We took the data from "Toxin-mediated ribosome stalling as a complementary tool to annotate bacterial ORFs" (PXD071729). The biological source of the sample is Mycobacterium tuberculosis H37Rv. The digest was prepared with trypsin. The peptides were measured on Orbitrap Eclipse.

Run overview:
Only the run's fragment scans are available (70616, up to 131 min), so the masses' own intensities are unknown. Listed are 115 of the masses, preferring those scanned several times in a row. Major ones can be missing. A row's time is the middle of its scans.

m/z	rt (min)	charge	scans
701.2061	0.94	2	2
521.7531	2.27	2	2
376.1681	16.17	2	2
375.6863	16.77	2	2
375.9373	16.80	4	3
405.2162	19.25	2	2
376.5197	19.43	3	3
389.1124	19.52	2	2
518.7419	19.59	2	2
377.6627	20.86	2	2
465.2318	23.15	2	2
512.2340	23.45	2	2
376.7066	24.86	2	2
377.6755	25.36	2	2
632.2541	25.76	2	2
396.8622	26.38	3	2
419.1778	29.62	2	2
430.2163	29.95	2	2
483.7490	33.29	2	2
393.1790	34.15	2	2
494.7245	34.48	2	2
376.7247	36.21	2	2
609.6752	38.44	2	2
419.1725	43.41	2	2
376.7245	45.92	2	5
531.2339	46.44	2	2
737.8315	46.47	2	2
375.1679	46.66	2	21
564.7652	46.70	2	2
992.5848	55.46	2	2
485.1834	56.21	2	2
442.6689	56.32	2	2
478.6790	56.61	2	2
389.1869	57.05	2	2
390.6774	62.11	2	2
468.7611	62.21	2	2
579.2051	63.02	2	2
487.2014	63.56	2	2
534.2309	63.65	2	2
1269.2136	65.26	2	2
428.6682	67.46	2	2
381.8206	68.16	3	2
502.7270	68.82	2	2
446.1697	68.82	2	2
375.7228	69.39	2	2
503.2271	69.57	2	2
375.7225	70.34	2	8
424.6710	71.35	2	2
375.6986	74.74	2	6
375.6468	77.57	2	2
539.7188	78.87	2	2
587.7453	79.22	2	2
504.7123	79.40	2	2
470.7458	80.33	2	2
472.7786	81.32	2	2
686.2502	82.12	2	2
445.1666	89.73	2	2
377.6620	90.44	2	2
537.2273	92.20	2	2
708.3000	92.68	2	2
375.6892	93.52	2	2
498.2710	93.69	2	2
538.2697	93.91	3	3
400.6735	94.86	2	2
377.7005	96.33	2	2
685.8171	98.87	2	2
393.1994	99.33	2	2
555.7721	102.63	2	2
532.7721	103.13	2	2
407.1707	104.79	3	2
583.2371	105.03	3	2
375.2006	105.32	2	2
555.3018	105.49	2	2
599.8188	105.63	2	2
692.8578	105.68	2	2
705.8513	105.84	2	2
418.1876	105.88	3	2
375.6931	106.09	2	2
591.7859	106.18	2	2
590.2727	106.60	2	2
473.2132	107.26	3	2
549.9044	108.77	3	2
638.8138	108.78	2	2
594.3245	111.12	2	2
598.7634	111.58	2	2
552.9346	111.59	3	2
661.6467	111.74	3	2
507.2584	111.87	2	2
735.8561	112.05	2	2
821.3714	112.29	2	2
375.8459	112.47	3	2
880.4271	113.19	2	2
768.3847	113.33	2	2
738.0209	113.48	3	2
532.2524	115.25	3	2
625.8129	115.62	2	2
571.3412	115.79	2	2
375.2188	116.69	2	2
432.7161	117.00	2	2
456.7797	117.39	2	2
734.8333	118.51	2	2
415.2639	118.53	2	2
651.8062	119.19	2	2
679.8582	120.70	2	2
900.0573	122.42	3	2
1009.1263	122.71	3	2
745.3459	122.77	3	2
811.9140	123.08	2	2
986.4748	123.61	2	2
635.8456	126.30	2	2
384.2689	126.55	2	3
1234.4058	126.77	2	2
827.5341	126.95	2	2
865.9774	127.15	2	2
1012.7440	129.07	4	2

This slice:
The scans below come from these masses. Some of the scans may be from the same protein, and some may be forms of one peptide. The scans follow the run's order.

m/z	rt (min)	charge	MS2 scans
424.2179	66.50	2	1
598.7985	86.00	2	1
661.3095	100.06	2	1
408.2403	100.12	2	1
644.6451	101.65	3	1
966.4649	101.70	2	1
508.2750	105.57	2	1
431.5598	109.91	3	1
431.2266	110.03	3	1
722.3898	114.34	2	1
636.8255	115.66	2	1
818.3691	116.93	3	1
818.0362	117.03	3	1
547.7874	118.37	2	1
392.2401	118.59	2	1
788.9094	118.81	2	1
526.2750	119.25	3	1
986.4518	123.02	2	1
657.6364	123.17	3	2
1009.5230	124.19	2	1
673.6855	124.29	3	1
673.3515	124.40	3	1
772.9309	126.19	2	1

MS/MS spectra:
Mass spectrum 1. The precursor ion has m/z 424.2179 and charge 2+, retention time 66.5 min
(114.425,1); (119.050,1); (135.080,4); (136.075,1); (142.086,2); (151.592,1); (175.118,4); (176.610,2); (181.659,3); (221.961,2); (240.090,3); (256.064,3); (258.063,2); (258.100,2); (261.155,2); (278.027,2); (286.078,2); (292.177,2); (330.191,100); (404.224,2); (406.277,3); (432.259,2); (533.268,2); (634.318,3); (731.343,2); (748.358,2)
Ranked matches:
#1 VNTESAAR (90%)
Source protein: Peptidoglycan endopeptidase RipA (ripA, O53168)
Peaks accounted for: 175.118 is y1+, 404.224 is y4+, 533.268 is y5+, 634.318 is y6+, 731.343 is y7-NH3+, 748.358 is y7+

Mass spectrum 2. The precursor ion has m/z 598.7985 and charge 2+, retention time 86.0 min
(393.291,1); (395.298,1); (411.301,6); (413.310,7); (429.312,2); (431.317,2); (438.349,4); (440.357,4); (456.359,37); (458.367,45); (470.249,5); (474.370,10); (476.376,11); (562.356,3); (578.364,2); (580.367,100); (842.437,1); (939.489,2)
Ranked matches:
#1 EQPPAEGVVDR (60%)
#2 something unlisted (40%)
Source protein: Probable enoyl-CoA hydratase EchA18 (Enoyl hydrase) (Unsaturated acyl-CoA hydratase) (Crotonase) (echA18, O50402), if the peptide is right
Peaks accounted for: 470.249 is y9++, 842.437 is y8+, 939.489 is y9+

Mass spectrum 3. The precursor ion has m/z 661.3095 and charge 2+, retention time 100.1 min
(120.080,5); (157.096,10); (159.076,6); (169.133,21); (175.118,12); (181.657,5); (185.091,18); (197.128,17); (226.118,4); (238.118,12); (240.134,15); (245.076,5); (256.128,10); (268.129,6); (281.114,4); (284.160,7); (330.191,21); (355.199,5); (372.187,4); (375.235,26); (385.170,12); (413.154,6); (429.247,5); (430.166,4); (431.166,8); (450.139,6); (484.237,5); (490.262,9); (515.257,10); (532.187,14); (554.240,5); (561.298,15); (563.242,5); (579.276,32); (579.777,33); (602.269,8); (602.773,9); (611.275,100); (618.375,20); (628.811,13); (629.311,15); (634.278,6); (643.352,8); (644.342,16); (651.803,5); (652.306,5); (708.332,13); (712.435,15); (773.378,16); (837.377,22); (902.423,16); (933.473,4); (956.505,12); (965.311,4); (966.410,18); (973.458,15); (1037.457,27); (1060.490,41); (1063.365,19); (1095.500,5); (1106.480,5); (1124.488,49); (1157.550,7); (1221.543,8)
Ranked matches:
#1 VPSAEEM[+15.9949]ADSLR isolated at M+1 (90%)
Source protein: 5-methyltetrahydropteroyltriglutamate--homocysteine methyltransferase (metE, P9WK07)
Peaks accounted for: 157.096 is int PS-CO, 159.076 is int SA, 169.133 is a2+, 175.118 is y1+, 185.091 is int PS, 197.128 is b2+, 238.118 is int PSA-H2O, 256.128 is int PSA, 284.160 is b3+, 355.199 is b4+, 375.235 is y3+, 385.170 is int PSAE, 484.237 is b5+, 490.262 is y4+, 561.298 is y5+, 579.276 is y11-CH4SO++, 579.777 is y11-CH4SO++ M+1, 602.269 is y11-H2O++, 602.773 is y11-H2O++ M+1, 611.275 is y11++, 628.811 is precursor-CH4SO++, 629.311 is precursor-CH4SO++ M+1, 651.803 is precursor-H2O++, 652.306 is precursor-H2O++ M+1, 708.332 is y6+, 773.378 is y7-CH4SO+, 837.377 is y7+, 902.423 is y8-CH4SO+, 966.410 is y8+, 973.458 is y9-CH4SO+, 1037.457 is y9+, 1060.490 is y10-CH4SO+, 1106.480 is y10-H2O+, 1124.488 is y10+, 1157.550 is y11-CH4SO+, 1221.543 is y11+

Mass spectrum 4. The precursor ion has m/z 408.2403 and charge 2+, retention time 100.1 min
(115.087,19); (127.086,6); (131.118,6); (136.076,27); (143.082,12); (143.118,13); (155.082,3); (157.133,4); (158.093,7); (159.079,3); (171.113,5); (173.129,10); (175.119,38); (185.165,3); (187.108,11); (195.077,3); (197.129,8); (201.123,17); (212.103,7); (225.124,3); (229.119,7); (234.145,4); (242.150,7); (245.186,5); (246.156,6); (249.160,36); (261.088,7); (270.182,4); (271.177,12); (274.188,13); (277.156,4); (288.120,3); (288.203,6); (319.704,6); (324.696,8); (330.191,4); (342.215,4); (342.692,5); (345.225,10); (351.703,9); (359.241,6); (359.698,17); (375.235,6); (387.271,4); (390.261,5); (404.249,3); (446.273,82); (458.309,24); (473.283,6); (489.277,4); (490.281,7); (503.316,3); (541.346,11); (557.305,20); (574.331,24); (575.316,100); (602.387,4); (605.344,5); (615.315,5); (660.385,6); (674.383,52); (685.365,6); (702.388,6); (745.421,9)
Ranked matches:
#1 LQTGQLR (95%)
Source protein: 2-oxoadipate dioxygenase/decarboxylase (Rv3292, P9WL01)
Peaks accounted for: 158.093 is y1-NH3+, 175.119 is y1+, 225.124 is b2-NH3+, 242.150 is b2+, 271.177 is y2-NH3+, 288.203 is y2+, 342.692 is y6-H2O++, 351.703 is y6++, 473.283 is y4+, 557.305 is y5-NH3+, 574.331 is y5+, 685.365 is y6-NH3+, 702.388 is y6+

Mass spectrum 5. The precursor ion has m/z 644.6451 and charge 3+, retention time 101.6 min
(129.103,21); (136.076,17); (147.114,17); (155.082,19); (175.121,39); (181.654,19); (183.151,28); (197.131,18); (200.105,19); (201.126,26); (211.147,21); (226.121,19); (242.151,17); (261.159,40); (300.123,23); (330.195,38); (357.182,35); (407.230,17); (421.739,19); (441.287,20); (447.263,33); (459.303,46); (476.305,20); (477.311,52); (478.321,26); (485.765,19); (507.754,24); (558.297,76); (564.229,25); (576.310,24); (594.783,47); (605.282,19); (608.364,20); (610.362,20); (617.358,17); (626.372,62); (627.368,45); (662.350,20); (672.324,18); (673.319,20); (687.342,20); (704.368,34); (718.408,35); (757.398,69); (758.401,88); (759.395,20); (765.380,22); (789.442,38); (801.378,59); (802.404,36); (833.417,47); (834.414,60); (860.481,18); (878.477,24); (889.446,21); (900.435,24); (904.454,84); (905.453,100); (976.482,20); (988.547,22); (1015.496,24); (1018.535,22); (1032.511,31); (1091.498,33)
Ranked matches:
#1 LQDLSDEVQAEQESVNK (99%)
Source protein: Peptidoglycan endopeptidase RipA (ripA, O53168)
Peaks accounted for: 129.103 is y1-H2O+, 147.114 is y1+, 242.151 is b2+, 261.159 is y2+, 357.182 is b3+, 447.263 is y4+, 507.754 is y9-H2O++, 558.297 is y5-H2O+, 576.310 is y5+, 672.324 is b6+, 687.342 is y6-NH3+, 704.368 is y6+, 801.378 is b7+, 833.417 is y7+, 900.435 is b8+, 904.454 is y8+, 1015.496 is y9-NH3+, 1032.511 is y9+

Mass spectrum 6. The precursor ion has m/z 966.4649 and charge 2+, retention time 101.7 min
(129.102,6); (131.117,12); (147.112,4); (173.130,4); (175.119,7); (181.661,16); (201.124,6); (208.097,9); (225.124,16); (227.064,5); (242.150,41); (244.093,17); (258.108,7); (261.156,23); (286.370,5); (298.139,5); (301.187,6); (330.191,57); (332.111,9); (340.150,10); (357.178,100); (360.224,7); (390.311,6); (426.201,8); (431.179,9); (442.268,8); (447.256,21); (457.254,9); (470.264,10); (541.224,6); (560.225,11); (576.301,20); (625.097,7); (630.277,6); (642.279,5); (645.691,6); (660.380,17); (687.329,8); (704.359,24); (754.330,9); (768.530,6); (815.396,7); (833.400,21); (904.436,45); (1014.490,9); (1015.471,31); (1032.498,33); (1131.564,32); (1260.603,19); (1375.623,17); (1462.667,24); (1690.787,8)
Same neutral mass as scan 5, in a different charge state and at about the same time. Recurring here: that scan's y1+, y2+, y4+, y5+, y6+, y7+, y8+ and y9+.
Ranked matches:
#1 LQDLSDEVQAEQESVNK (99%)
Source protein: Peptidoglycan endopeptidase RipA (ripA, O53168)
Peaks accounted for: 129.102 is y1-H2O+, 147.112 is y1+, 173.130 is int LS-CO, 201.124 is int LS, 225.124 is b2-NH3+, 242.150 is b2+, 244.093 is int QD, 258.108 is int EQ, 261.156 is y2+, 332.111 is int SDE, 340.150 is b3-NH3+, 357.178 is b3+, 360.224 is y3+, 431.179 is int DLSD, 442.268 is a4+, 447.256 is y4+, 470.264 is b4+, 576.301 is y5+, 687.329 is y6-NH3+, 704.359 is y6+, 815.396 is y7-H2O+, 833.400 is y7+, 904.436 is y8+, 1014.490 is y9-H2O+, 1015.471 is y9-NH3+, 1032.498 is y9+, 1131.564 is y10+, 1260.603 is y11+, 1375.623 is y12+, 1462.667 is y13+, 1690.787 is y15+

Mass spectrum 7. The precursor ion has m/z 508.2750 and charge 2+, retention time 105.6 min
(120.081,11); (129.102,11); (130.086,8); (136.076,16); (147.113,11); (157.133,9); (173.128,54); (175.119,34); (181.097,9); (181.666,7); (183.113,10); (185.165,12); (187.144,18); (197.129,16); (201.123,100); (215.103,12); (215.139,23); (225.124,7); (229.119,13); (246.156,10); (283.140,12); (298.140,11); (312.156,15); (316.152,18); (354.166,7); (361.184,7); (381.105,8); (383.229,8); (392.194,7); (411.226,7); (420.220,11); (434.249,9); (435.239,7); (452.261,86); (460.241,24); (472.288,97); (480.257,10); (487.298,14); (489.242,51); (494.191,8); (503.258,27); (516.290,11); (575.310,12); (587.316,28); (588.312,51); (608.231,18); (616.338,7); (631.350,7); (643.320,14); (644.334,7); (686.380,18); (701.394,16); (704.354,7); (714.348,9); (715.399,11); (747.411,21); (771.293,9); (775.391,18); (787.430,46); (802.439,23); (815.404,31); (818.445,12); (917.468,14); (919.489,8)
Ranked matches:
#1 DITVDPVTR (99%)
Source protein: Probable oxidoreductase (Rv1257c, Q11061)
Peaks accounted for: 175.119 is y1+, 201.123 is a2+, 229.119 is b2+, 312.156 is b3-H2O+, 411.226 is b4-H2O+, 472.288 is y4+, 587.316 is y5+, 686.380 is y6+, 787.430 is y7+
Likely also present: VDTLVGAGER/2 at m/z 508.77, with 215.103 is b2+, 316.152 is b3+, 361.184 is y3+, 489.242 is y5+, 588.312 is y6+, 701.394 is y7+, 802.439 is y8+, 917.468 is y9+

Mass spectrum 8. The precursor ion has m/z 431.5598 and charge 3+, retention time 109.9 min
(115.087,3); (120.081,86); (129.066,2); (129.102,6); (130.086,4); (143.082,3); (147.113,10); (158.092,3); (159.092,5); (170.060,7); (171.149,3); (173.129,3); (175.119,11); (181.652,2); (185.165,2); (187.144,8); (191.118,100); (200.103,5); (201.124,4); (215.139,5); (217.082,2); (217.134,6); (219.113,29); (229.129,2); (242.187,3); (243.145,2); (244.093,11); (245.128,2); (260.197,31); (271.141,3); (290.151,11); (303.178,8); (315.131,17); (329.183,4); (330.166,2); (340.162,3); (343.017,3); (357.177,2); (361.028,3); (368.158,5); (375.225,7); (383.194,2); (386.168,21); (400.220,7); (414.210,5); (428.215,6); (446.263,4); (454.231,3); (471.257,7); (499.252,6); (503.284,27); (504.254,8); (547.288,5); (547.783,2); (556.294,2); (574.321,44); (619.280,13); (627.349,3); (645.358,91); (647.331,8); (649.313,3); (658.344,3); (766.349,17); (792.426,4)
Ranked matches:
#1 GAGDKAFAAGADIK isolated at M+1 (99%)
Source protein: Probable enoyl-CoA hydratase EchA18 (Enoyl hydrase) (Unsaturated acyl-CoA hydratase) (Crotonase) (echA18, O50402)
Peaks accounted for: 115.087 is int AA-CO, 120.081 is immonium F, 129.066 is b2+, 129.102 is y1-H2O+, 130.086 is y1-NH3+, 143.082 is int AA, 147.113 is y1+, 158.092 is a3+, 191.118 is int AF-CO, 200.103 is int AAG, 219.113 is int AF, 242.187 is y2-H2O+, 244.093 is int AGD, 260.197 is y2+, 271.141 is int AAGA, 290.151 is int AFA, 315.131 is int AGAD, 357.177 is int GADI, 375.225 is y3+, 446.263 is y4+, 503.284 is y5+, 574.321 is y6+, 627.349 is y7-H2O+, 645.358 is y7+, 792.426 is y8+

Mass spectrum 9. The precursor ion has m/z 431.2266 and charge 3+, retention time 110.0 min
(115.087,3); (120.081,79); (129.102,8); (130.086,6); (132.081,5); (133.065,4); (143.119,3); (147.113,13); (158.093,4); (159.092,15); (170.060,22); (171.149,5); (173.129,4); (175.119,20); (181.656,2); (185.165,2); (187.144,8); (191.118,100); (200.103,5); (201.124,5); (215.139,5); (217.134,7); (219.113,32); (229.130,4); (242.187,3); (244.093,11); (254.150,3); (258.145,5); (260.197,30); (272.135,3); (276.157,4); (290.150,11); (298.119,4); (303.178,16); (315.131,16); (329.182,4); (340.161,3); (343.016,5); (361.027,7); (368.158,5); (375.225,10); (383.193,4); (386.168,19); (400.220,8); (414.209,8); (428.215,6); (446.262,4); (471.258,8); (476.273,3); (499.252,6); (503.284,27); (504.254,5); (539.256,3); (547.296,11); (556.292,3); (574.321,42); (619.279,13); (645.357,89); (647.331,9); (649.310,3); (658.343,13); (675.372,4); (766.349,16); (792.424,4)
Ranked matches:
#1 GAGDKAFAAGADIK (99%)
Source protein: Probable enoyl-CoA hydratase EchA18 (Enoyl hydrase) (Unsaturated acyl-CoA hydratase) (Crotonase) (echA18, O50402)
Peaks accounted for: 120.081 is immonium F, 129.102 is y1-H2O+, 130.086 is y1-NH3+, 147.113 is y1+, 158.093 is a3+, 200.103 is int AAG, 242.187 is y2-H2O+, 244.093 is int AGD, 260.197 is y2+, 290.150 is int AFA, 315.131 is int AGAD, 375.225 is y3+, 446.262 is y4+, 503.284 is y5+, 574.321 is y6+, 645.357 is y7+, 792.424 is y8+

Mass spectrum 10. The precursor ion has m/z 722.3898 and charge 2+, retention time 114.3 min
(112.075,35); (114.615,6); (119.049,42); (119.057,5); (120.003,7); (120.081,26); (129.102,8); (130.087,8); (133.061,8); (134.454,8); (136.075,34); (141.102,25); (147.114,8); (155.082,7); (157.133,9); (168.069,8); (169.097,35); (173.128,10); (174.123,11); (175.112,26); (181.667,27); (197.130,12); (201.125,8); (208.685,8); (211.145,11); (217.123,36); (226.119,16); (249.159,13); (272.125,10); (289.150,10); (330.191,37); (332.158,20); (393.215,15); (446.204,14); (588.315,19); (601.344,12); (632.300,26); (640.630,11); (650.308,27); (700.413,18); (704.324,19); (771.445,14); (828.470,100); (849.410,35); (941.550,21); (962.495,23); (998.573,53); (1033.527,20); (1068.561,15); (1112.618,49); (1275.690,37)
Ranked matches:
#1 PAYNGLGAVQQVAR (99%)
Source protein: Protein translocase subunit SecD (secD, P9WGP1)
Peaks accounted for: 136.075 is immonium Y, 141.102 is a2+, 169.097 is b2+, 332.158 is b3+, 446.204 is b4+, 601.344 is y5+, 700.413 is y6+, 771.445 is y7+, 828.470 is y8+, 941.550 is y9+, 998.573 is y10+, 1112.618 is y11+, 1275.690 is y12+

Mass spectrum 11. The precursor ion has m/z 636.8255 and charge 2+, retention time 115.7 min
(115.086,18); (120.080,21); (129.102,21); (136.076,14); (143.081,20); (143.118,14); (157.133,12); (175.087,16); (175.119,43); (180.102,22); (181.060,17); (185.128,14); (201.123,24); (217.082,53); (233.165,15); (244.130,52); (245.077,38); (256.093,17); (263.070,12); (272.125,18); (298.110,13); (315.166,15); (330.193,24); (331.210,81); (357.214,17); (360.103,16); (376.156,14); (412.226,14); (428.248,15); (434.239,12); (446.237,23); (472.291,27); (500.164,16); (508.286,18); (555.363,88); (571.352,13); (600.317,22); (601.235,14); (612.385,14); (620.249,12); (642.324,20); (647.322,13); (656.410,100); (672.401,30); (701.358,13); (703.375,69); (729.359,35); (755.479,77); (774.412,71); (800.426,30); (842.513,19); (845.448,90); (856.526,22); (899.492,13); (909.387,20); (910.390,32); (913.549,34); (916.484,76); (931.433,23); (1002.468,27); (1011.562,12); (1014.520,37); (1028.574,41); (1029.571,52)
Ranked matches:
#1 DEDGTVTPGILR (99%)
Source protein: 2-oxoadipate dioxygenase/decarboxylase (Rv3292, P9WL01)
Peaks accounted for: 175.119 is y1+, 217.082 is a2+, 245.077 is b2+, 360.103 is b3+, 500.164 is b5-H2O+, 555.363 is y5+, 656.410 is y6+, 755.479 is y7+, 856.526 is y8+, 913.549 is y9+, 1028.574 is y10+, 1029.571 is y10+ M+1

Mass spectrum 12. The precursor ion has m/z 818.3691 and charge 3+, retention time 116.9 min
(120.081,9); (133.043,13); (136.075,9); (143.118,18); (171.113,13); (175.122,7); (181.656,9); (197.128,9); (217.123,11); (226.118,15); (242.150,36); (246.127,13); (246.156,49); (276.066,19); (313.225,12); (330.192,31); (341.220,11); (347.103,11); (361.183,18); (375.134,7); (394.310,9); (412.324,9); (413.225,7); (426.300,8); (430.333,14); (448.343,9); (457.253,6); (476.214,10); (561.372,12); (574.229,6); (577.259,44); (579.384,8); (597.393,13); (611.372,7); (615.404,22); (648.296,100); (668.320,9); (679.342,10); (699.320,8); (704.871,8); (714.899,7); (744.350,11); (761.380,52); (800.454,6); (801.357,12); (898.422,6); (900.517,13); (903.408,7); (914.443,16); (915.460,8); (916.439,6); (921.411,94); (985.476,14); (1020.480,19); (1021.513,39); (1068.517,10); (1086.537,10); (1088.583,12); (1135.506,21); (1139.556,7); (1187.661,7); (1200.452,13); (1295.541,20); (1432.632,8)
Ranked matches:
#1 GLAVGGGC[+57.0215]ELATAC[+57.0215]DVC[+57.0215]IATDDAR isolated at M+1 (99%)
Source protein: Probable enoyl-CoA hydratase EchA18 (Enoyl hydrase) (Unsaturated acyl-CoA hydratase) (Crotonase) (echA18, O50402)
Peaks accounted for: 133.043 is immonium C(cam), 143.118 is a2+, 171.113 is b2+, 175.122 is y1+, 242.150 is b3+, 246.156 is y2+, 276.066 is int C[+57.0215]D, 313.225 is a4+, 341.220 is b4+, 347.103 is int GC[+57.0215]E, 361.183 is y3+, 375.134 is int C[+57.0215]DV, 476.214 is y4+, 577.259 is y5+, 648.296 is y6+, 744.350 is y7-NH3+, 761.380 is y7+, 801.357 is b9+, 903.408 is y8-H2O+, 914.443 is b10+, 921.411 is y8+, 985.476 is b11+, 1020.480 is y9+, 1068.517 is b12-H2O+, 1086.537 is b12+, 1135.506 is y10+, 1139.556 is b13-H2O+, 1295.541 is y11+, 1432.632 is b15+

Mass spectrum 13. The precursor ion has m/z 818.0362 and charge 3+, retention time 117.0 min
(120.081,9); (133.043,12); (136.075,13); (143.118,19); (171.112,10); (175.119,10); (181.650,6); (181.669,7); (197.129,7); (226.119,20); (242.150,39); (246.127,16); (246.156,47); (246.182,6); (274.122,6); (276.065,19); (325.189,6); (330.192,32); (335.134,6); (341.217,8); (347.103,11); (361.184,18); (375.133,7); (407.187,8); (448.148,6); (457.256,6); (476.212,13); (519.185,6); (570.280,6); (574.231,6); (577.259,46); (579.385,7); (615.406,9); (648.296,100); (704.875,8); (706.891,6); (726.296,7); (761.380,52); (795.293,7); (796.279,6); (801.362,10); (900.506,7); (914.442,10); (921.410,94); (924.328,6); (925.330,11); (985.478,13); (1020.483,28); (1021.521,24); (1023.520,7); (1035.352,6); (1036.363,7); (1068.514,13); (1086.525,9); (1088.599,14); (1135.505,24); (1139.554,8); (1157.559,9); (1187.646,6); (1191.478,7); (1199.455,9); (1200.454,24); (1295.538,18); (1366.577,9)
Ranked matches:
#1 GLAVGGGC[+57.0215]ELATAC[+57.0215]DVC[+57.0215]IATDDAR (99%)
Source protein: Probable enoyl-CoA hydratase EchA18 (Enoyl hydrase) (Unsaturated acyl-CoA hydratase) (Crotonase) (echA18, O50402)
Peaks accounted for: 133.043 is immonium C(cam), 143.118 is a2+, 171.112 is b2+, 175.119 is y1+, 242.150 is b3+, 246.127 is int C[+57.0215]I-CO, 246.156 is y2+, 274.122 is int C[+57.0215]I, 276.065 is int C[+57.0215]D, 341.217 is b4+, 347.103 is int GC[+57.0215]E, 361.184 is y3+, 375.133 is int C[+57.0215]DV, 448.148 is int TAC[+57.0215]D, 476.212 is y4+, 577.259 is y5+, 648.296 is y6+, 761.380 is y7+, 801.362 is b9+, 914.442 is b10+, 921.410 is y8+, 985.478 is b11+, 1020.483 is y9+, 1068.514 is b12-H2O+, 1086.525 is b12+, 1135.505 is y10+, 1139.554 is b13-H2O+, 1157.559 is b13+, 1295.538 is y11+, 1366.577 is y12+

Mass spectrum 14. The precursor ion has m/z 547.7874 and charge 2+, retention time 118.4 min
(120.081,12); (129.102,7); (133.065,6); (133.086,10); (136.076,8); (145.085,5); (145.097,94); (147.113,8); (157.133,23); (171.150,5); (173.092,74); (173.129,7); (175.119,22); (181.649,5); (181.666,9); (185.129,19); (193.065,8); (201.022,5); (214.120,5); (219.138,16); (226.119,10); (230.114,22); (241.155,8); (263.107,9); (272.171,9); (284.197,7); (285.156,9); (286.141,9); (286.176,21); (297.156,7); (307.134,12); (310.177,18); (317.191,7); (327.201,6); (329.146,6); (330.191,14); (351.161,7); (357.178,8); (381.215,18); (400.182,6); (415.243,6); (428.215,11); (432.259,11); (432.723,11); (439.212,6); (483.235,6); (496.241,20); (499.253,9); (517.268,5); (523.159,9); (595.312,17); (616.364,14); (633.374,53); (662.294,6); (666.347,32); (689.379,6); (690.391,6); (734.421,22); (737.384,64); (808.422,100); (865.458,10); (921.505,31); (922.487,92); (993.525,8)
Ranked matches:
#1 TAGMTPYVVR (99%)
Source protein: Peptidoglycan endopeptidase RipA (ripA, O53168)
Peaks accounted for: 136.076 is immonium Y, 145.097 is a2+, 173.092 is b2+, 175.119 is y1+, 230.114 is b3+, 317.191 is y5++, 633.374 is y5+, 734.421 is y6+, 865.458 is y7+, 922.487 is y8+, 993.525 is y9+
Likely also present: TAIAAAVDAYK/2 at m/z 547.30, with 147.113 is y1+, 286.176 is b3+, 310.177 is y2+, 381.215 is y3+, 496.241 is y4+, 595.312 is y5+, 666.347 is y6+, 737.384 is y7+, 808.422 is y8+, 921.505 is y9+

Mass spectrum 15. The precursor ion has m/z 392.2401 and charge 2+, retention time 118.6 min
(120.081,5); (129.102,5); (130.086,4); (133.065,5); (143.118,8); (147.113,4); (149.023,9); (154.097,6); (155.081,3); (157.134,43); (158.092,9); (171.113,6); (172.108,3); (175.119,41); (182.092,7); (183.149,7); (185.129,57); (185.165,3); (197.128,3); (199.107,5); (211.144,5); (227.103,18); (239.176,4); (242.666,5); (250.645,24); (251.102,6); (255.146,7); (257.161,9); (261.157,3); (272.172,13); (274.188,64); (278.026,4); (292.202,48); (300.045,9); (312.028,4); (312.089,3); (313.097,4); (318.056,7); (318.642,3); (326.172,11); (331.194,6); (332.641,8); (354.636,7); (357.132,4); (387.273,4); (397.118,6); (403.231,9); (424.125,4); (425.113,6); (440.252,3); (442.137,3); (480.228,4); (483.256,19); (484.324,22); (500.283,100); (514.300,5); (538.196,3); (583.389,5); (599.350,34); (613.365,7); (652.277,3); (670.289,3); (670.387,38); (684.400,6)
Ranked matches:
#1 IAVPEVR (99%)
Source protein: Iron-sulfur cluster assembly SufBD family protein Rv1462 (Rv1462, P9WFP5) (or a close relative)
Peaks accounted for: 143.118 is int AV-CO, 157.134 is a2+, 158.092 is y1-NH3+, 171.113 is int AV, 175.119 is y1+, 185.129 is b2+, 197.128 is int VP, 199.107 is int PE-CO, 227.103 is int PE, 250.645 is y4++, 257.161 is y2-NH3+, 274.188 is y2+, 326.172 is int VPE, 403.231 is y3+, 483.256 is y4-NH3+, 500.283 is y4+, 599.350 is y5+, 670.387 is y6+

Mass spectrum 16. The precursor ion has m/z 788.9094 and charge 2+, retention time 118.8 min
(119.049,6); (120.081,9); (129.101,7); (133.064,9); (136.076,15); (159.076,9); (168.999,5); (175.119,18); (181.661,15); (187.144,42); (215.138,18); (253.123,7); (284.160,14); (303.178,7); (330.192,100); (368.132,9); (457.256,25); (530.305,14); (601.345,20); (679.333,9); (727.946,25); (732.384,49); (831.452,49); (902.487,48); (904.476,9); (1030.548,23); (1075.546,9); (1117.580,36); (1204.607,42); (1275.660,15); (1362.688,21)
Ranked matches:
#1 TLSASSQAVMANLQR (99%)
Source protein: Peptidoglycan endopeptidase RipA (ripA, O53168)
Peaks accounted for: 159.076 is int SA, 175.119 is y1+, 187.144 is a2+, 215.138 is b2+, 284.160 is b3-H2O+, 303.178 is y2+, 530.305 is y4+, 601.345 is y5+, 732.384 is y6+, 831.452 is y7+, 902.487 is y8+, 1030.548 is y9+, 1117.580 is y10+, 1204.607 is y11+, 1275.660 is y12+, 1362.688 is y13+

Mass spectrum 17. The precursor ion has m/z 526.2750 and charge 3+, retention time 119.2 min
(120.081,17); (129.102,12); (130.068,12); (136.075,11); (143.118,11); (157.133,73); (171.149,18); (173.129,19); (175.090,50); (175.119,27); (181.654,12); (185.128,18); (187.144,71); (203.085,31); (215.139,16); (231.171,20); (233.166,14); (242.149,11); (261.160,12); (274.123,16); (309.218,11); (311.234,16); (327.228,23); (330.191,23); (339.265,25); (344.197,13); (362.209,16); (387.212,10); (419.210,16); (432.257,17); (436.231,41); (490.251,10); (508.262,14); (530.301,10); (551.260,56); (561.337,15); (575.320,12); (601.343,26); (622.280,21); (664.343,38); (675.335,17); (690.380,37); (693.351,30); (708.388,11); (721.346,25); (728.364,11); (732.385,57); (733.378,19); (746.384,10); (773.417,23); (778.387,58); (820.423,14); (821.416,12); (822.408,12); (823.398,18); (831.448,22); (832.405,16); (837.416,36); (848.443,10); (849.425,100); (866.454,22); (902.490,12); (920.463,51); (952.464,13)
Same neutral mass as scan 16, at another charge and at about the same time. Shared peaks include that scan's b2+, y1+, y4+, y5+, y6+, y7+ and y8+.
Ranked matches:
#1 TLSASSQAVMANLQR (99%)
Source protein: Peptidoglycan endopeptidase RipA (ripA, O53168)
Peaks accounted for: 175.119 is y1+, 187.144 is a2+, 215.139 is b2+, 530.301 is y4+, 601.343 is y5+, 675.335 is b7+, 728.364 is b8-H2O+, 732.385 is y6+, 831.448 is y7+, 902.490 is y8+

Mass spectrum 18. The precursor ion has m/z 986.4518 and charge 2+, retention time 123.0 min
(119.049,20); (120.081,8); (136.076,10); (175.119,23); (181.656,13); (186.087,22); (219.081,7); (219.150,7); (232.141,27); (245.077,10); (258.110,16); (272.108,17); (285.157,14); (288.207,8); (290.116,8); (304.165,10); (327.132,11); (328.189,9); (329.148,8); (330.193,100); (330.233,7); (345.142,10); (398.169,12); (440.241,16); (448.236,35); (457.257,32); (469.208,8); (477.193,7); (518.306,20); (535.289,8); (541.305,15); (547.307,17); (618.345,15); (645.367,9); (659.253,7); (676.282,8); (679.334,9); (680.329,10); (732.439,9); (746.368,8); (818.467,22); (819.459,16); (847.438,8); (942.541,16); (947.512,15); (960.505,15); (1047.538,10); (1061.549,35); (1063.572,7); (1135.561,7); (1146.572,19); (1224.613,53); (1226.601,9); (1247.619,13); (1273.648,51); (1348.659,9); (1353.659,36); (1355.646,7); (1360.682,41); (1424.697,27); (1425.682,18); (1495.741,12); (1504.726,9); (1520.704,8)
Ranked matches:
#1 MSAADAAEYNESLAVC[+57.0215]LR isolated at M+1 (99%)
Source protein: Probable enoyl-CoA hydratase EchA18 (Enoyl hydrase) (Unsaturated acyl-CoA hydratase) (Crotonase) (echA18, O50402)
Peaks accounted for: 136.076 is immonium Y, 175.119 is y1+, 219.081 is b2+, 258.110 is int AAD, 272.108 is b3-H2O+, 288.207 is y2+, 290.116 is b3+, 329.148 is int AADA, 345.142 is int SAAD, 448.236 is y3+, 547.307 is y4+, 618.345 is y5+, 818.467 is y7+, 947.512 is y8+, 1061.549 is y9+, 1224.613 is y10+, 1353.659 is y11+, 1424.697 is y12+, 1495.741 is y13+

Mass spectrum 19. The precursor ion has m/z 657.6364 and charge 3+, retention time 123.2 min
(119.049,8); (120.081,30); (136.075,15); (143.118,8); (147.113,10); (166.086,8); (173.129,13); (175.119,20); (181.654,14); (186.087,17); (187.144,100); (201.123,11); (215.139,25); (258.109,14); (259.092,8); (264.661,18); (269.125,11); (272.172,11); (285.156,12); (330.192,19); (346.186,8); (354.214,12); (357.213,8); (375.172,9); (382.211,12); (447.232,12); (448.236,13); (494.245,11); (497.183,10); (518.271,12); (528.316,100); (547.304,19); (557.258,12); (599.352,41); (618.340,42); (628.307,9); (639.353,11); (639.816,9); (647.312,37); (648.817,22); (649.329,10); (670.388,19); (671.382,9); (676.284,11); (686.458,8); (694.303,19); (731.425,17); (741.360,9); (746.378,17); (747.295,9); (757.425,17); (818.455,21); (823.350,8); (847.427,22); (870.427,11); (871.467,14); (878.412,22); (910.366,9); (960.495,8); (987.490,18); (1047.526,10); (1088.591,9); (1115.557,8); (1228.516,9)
Ranked matches:
#1 MSAADAAEYNESLAVC[+57.0215]LR (90%)
Source protein: Probable enoyl-CoA hydratase EchA18 (Enoyl hydrase) (Unsaturated acyl-CoA hydratase) (Crotonase) (echA18, O50402)
Peaks accounted for: 136.075 is immonium Y, 175.119 is y1+, 448.236 is y3+, 547.304 is y4+, 618.340 is y5+, 731.425 is y6+, 747.295 is b8+, 818.455 is y7+, 910.366 is b9+
Likely also present: ANVIDVSPESLTVEATGNR/3 at m/z 658.01, with 186.087 is b2+, 285.156 is b3+, 346.186 is y3+, 447.232 is y4+, 518.271 is y5+, 647.312 is y6+, 746.378 is y7+, 847.427 is y8+

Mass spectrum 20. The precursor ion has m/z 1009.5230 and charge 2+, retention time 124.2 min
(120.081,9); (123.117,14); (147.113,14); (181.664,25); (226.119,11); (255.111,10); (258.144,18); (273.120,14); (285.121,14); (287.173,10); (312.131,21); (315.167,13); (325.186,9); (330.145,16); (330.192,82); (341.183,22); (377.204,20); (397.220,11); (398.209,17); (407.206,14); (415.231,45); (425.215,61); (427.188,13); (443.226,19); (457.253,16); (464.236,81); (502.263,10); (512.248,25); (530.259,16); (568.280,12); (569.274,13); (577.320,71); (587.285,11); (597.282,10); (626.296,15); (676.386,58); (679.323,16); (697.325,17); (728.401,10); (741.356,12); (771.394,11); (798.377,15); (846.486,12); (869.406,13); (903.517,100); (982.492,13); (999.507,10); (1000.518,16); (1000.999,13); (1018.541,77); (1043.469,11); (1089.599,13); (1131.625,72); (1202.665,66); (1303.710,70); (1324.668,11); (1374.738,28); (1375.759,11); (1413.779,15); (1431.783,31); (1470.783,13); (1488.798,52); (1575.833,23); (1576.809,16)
Ranked matches:
#1 GAGSGLSGGATALDGGIVLSTEK (99%)
Source protein: Probable oxidoreductase (Rv1257c, Q11061)
Peaks accounted for: 147.113 is y1+, 255.111 is b4-H2O+, 258.144 is y2-H2O+, 273.120 is b4+, 312.131 is b5-H2O+, 315.167 is int GSGL, 330.145 is b5+, 377.204 is y3+, 415.231 is a6+, 425.215 is b6-H2O+, 443.226 is b6+, 464.236 is y4+, 502.263 is a7+, 512.248 is b7-H2O+, 530.259 is b7+, 569.274 is b8-H2O+, 577.320 is y5+, 587.285 is b8+, 626.296 is b9-H2O+, 676.386 is y6+, 697.325 is b10-H2O+, 798.377 is b11-H2O+, 846.486 is y8+, 869.406 is b12-H2O+, 903.517 is y9+, 982.492 is b13-H2O+, 1000.518 is b13+, 1000.999 is precursor-NH3++, 1018.541 is y10+, 1131.625 is y11+, 1202.665 is y12+, 1303.710 is y13+, 1324.668 is b17-H2O+, 1374.738 is y14+, 1413.779 is y15-H2O+, 1431.783 is y15+, 1470.783 is y16-H2O+, 1488.798 is y16+, 1575.833 is y17+

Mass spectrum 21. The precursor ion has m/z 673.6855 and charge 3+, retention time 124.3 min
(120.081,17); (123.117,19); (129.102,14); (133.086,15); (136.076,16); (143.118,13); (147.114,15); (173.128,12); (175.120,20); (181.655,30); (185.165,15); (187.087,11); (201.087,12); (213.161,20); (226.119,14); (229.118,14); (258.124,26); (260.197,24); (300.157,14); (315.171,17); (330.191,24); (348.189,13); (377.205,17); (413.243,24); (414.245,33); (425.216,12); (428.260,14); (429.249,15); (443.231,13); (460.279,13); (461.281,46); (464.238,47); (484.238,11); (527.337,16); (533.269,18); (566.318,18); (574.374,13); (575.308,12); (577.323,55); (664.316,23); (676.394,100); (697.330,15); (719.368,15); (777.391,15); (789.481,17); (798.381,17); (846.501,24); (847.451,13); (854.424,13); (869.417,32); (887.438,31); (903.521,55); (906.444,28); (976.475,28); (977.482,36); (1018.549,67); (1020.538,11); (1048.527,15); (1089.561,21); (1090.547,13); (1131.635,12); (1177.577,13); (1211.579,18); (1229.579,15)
Ranked matches:
#1 GAGSGLSGGATALDGGIVLSTEK isolated at M+1 (99%)
Source protein: Probable oxidoreductase (Rv1257c, Q11061)
Peaks accounted for: 129.102 is y1-H2O+, 147.114 is y1+, 185.165 is int IV-CO, 213.161 is int IV, 229.118 is int LD, 300.157 is int ALD, 315.171 is int GSGL, 330.191 is y6-NH3++, 377.205 is y3+, 425.216 is b6-H2O+, 443.231 is b6+, 464.238 is y4+, 566.318 is y11++, 577.323 is y5+, 676.394 is y6+, 697.330 is b10-H2O+, 789.481 is y7+, 798.381 is b11-H2O+, 846.501 is y8+, 869.417 is b12-H2O+, 887.438 is b12+, 903.521 is y9+, 1018.549 is y10+, 1131.635 is y11+, 1211.579 is b16-H2O+, 1229.579 is b16+

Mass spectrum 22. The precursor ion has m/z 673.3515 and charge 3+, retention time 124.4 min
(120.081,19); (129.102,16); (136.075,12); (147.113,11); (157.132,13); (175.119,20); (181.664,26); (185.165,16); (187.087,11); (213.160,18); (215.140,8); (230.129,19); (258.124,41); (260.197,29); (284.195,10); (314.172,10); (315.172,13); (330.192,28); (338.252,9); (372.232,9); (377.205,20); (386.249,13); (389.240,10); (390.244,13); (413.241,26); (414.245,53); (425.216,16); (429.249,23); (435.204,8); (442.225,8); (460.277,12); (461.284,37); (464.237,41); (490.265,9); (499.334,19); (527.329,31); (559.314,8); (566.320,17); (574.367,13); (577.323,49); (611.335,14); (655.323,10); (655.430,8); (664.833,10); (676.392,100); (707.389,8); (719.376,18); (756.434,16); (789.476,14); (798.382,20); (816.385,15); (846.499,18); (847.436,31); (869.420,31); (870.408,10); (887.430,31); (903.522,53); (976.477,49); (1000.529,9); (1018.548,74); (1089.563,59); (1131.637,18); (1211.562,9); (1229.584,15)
The same neutral mass as scan 20, in a different charge state and at about the same time. Shared peaks include that scan's y3+, y4+, y5+, y6+, y8+, y9+, y10+ and y11+.
Ranked matches:
#1 GAGSGLSGGATALDGGIVLSTEK (99%)
Source protein: Probable oxidoreductase (Rv1257c, Q11061)
Peaks accounted for: 129.102 is y1-H2O+, 147.113 is y1+, 185.165 is int IV-CO, 213.160 is int IV, 377.205 is y3+, 425.216 is b6-H2O+, 464.237 is y4+, 559.314 is y5-H2O+, 566.320 is y11++, 577.323 is y5+, 676.392 is y6+, 707.389 is y15-H2O++, 789.476 is y7+, 798.382 is b11-H2O+, 816.385 is b11+, 846.499 is y8+, 869.420 is b12-H2O+, 887.430 is b12+, 903.522 is y9+, 1000.529 is y10-H2O+, 1018.548 is y10+, 1131.637 is y11+, 1211.562 is b16-H2O+, 1229.584 is b16+

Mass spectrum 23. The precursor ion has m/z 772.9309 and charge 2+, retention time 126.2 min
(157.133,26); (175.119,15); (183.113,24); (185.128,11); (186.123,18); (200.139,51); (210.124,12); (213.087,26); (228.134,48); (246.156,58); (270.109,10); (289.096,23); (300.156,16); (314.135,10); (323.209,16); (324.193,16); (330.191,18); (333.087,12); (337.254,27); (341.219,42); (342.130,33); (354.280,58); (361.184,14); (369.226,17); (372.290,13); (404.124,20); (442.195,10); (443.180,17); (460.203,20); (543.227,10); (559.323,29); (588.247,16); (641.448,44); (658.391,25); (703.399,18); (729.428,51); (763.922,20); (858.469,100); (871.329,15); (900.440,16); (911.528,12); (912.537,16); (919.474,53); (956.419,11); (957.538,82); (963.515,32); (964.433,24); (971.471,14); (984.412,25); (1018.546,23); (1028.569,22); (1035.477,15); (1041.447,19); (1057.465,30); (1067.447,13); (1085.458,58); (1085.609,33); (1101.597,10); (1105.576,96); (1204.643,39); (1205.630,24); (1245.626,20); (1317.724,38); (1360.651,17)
Ranked matches:
#1 QVLVSVSESGAELVK (90%)
Source protein: HTH-type transcriptional regulator Rv0880 (Rv0880, P9WMF1)
Peaks accounted for: 200.139 is a2+, 210.124 is b2-H2O+, 228.134 is b2+, 323.209 is b3-H2O+, 324.193 is b3-NH3+, 341.219 is b3+, 703.399 is y7+, 763.922 is precursor-H2O++, 919.474 is y9+, 1018.546 is y10+, 1105.576 is y11+, 1204.643 is y12+, 1317.724 is y13+
Likely also present: ALDC[+57.0215]GAVEAVVVDAR/2 at m/z 772.89, with 175.119 is y1+, 185.128 is b2+, 246.156 is y2+, 300.156 is b3+, 361.184 is y3+, 559.323 is y5+, 588.247 is b6+, 658.391 is y6+, 729.428 is y7+, 858.469 is y8+, 957.538 is y9+, 1028.569 is y10+, 1245.626 is y12+, 1360.651 is y13+

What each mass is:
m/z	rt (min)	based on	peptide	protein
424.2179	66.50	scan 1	VNTESAAR	ripA
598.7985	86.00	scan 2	EQPPAEGVVDR (uncertain)	echA18, if the peptide is right
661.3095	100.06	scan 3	VPSAEEM[+15.9949]ADSLR isolated at M+1	metE
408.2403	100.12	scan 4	LQTGQLR	Rv3292
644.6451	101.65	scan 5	LQDLSDEVQAEQESVNK	ripA
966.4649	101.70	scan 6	LQDLSDEVQAEQESVNK	ripA
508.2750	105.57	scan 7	DITVDPVTR	Probable oxidoreductase (Q11061)
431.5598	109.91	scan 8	GAGDKAFAAGADIK isolated at M+1	echA18
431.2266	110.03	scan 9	GAGDKAFAAGADIK	echA18
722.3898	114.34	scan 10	PAYNGLGAVQQVAR	secD
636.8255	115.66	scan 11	DEDGTVTPGILR	Rv3292
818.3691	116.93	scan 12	GLAVGGGC[+57.0215]ELATAC[+57.0215]DVC[+57.0215]IATDDAR isolated at M+1	echA18
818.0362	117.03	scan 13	GLAVGGGC[+57.0215]ELATAC[+57.0215]DVC[+57.0215]IATDDAR	echA18
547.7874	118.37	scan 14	TAGMTPYVVR	ripA
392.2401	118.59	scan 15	IAVPEVR	Rv1462 (or a close relative)
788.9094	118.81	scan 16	TLSASSQAVMANLQR	ripA
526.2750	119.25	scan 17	TLSASSQAVMANLQR	ripA
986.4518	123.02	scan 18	MSAADAAEYNESLAVC[+57.0215]LR isolated at M+1	echA18
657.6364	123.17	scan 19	MSAADAAEYNESLAVC[+57.0215]LR	echA18
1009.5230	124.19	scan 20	GAGSGLSGGATALDGGIVLSTEK	Probable oxidoreductase (Q11061)
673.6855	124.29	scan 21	GAGSGLSGGATALDGGIVLSTEK isolated at M+1	Probable oxidoreductase (Q11061)
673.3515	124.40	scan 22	GAGSGLSGGATALDGGIVLSTEK	Probable oxidoreductase (Q11061)
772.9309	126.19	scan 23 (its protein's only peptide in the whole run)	QVLVSVSESGAELVK	Rv0880 (rests on one peptide)

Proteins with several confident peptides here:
- Scans 1, 5, 6, 14, 16 and 17: 4 peptides of Peptidoglycan endopeptidase RipA (ripA, O53168). These scans cover residues 60-76, 150-164, 170-177 and 459-468 of its 472 residues.
- Scans 4 and 11: 2 peptides of 2-oxoadipate dioxygenase/decarboxylase (Rv3292, P9WL01). These scans cover residues 7-13 and 280-291 of its 415 residues.
- Scans 7, 20, 21 and 22: 2 peptides of Probable oxidoreductase (Rv1257c, Q11061). These scans cover residues 71-93 and 96-104 of its 455 residues.
- Scans 8, 9, 12, 13, 18 and 19: 3 peptides of Probable enoyl-CoA hydratase EchA18 (Enoyl hydrase) (Unsaturated acyl-CoA hydratase) (Crotonase) (echA18, O50402). These scans cover residues 91-104, 111-128 and 143-166 of its 213 residues. Scan 2 may belong here too.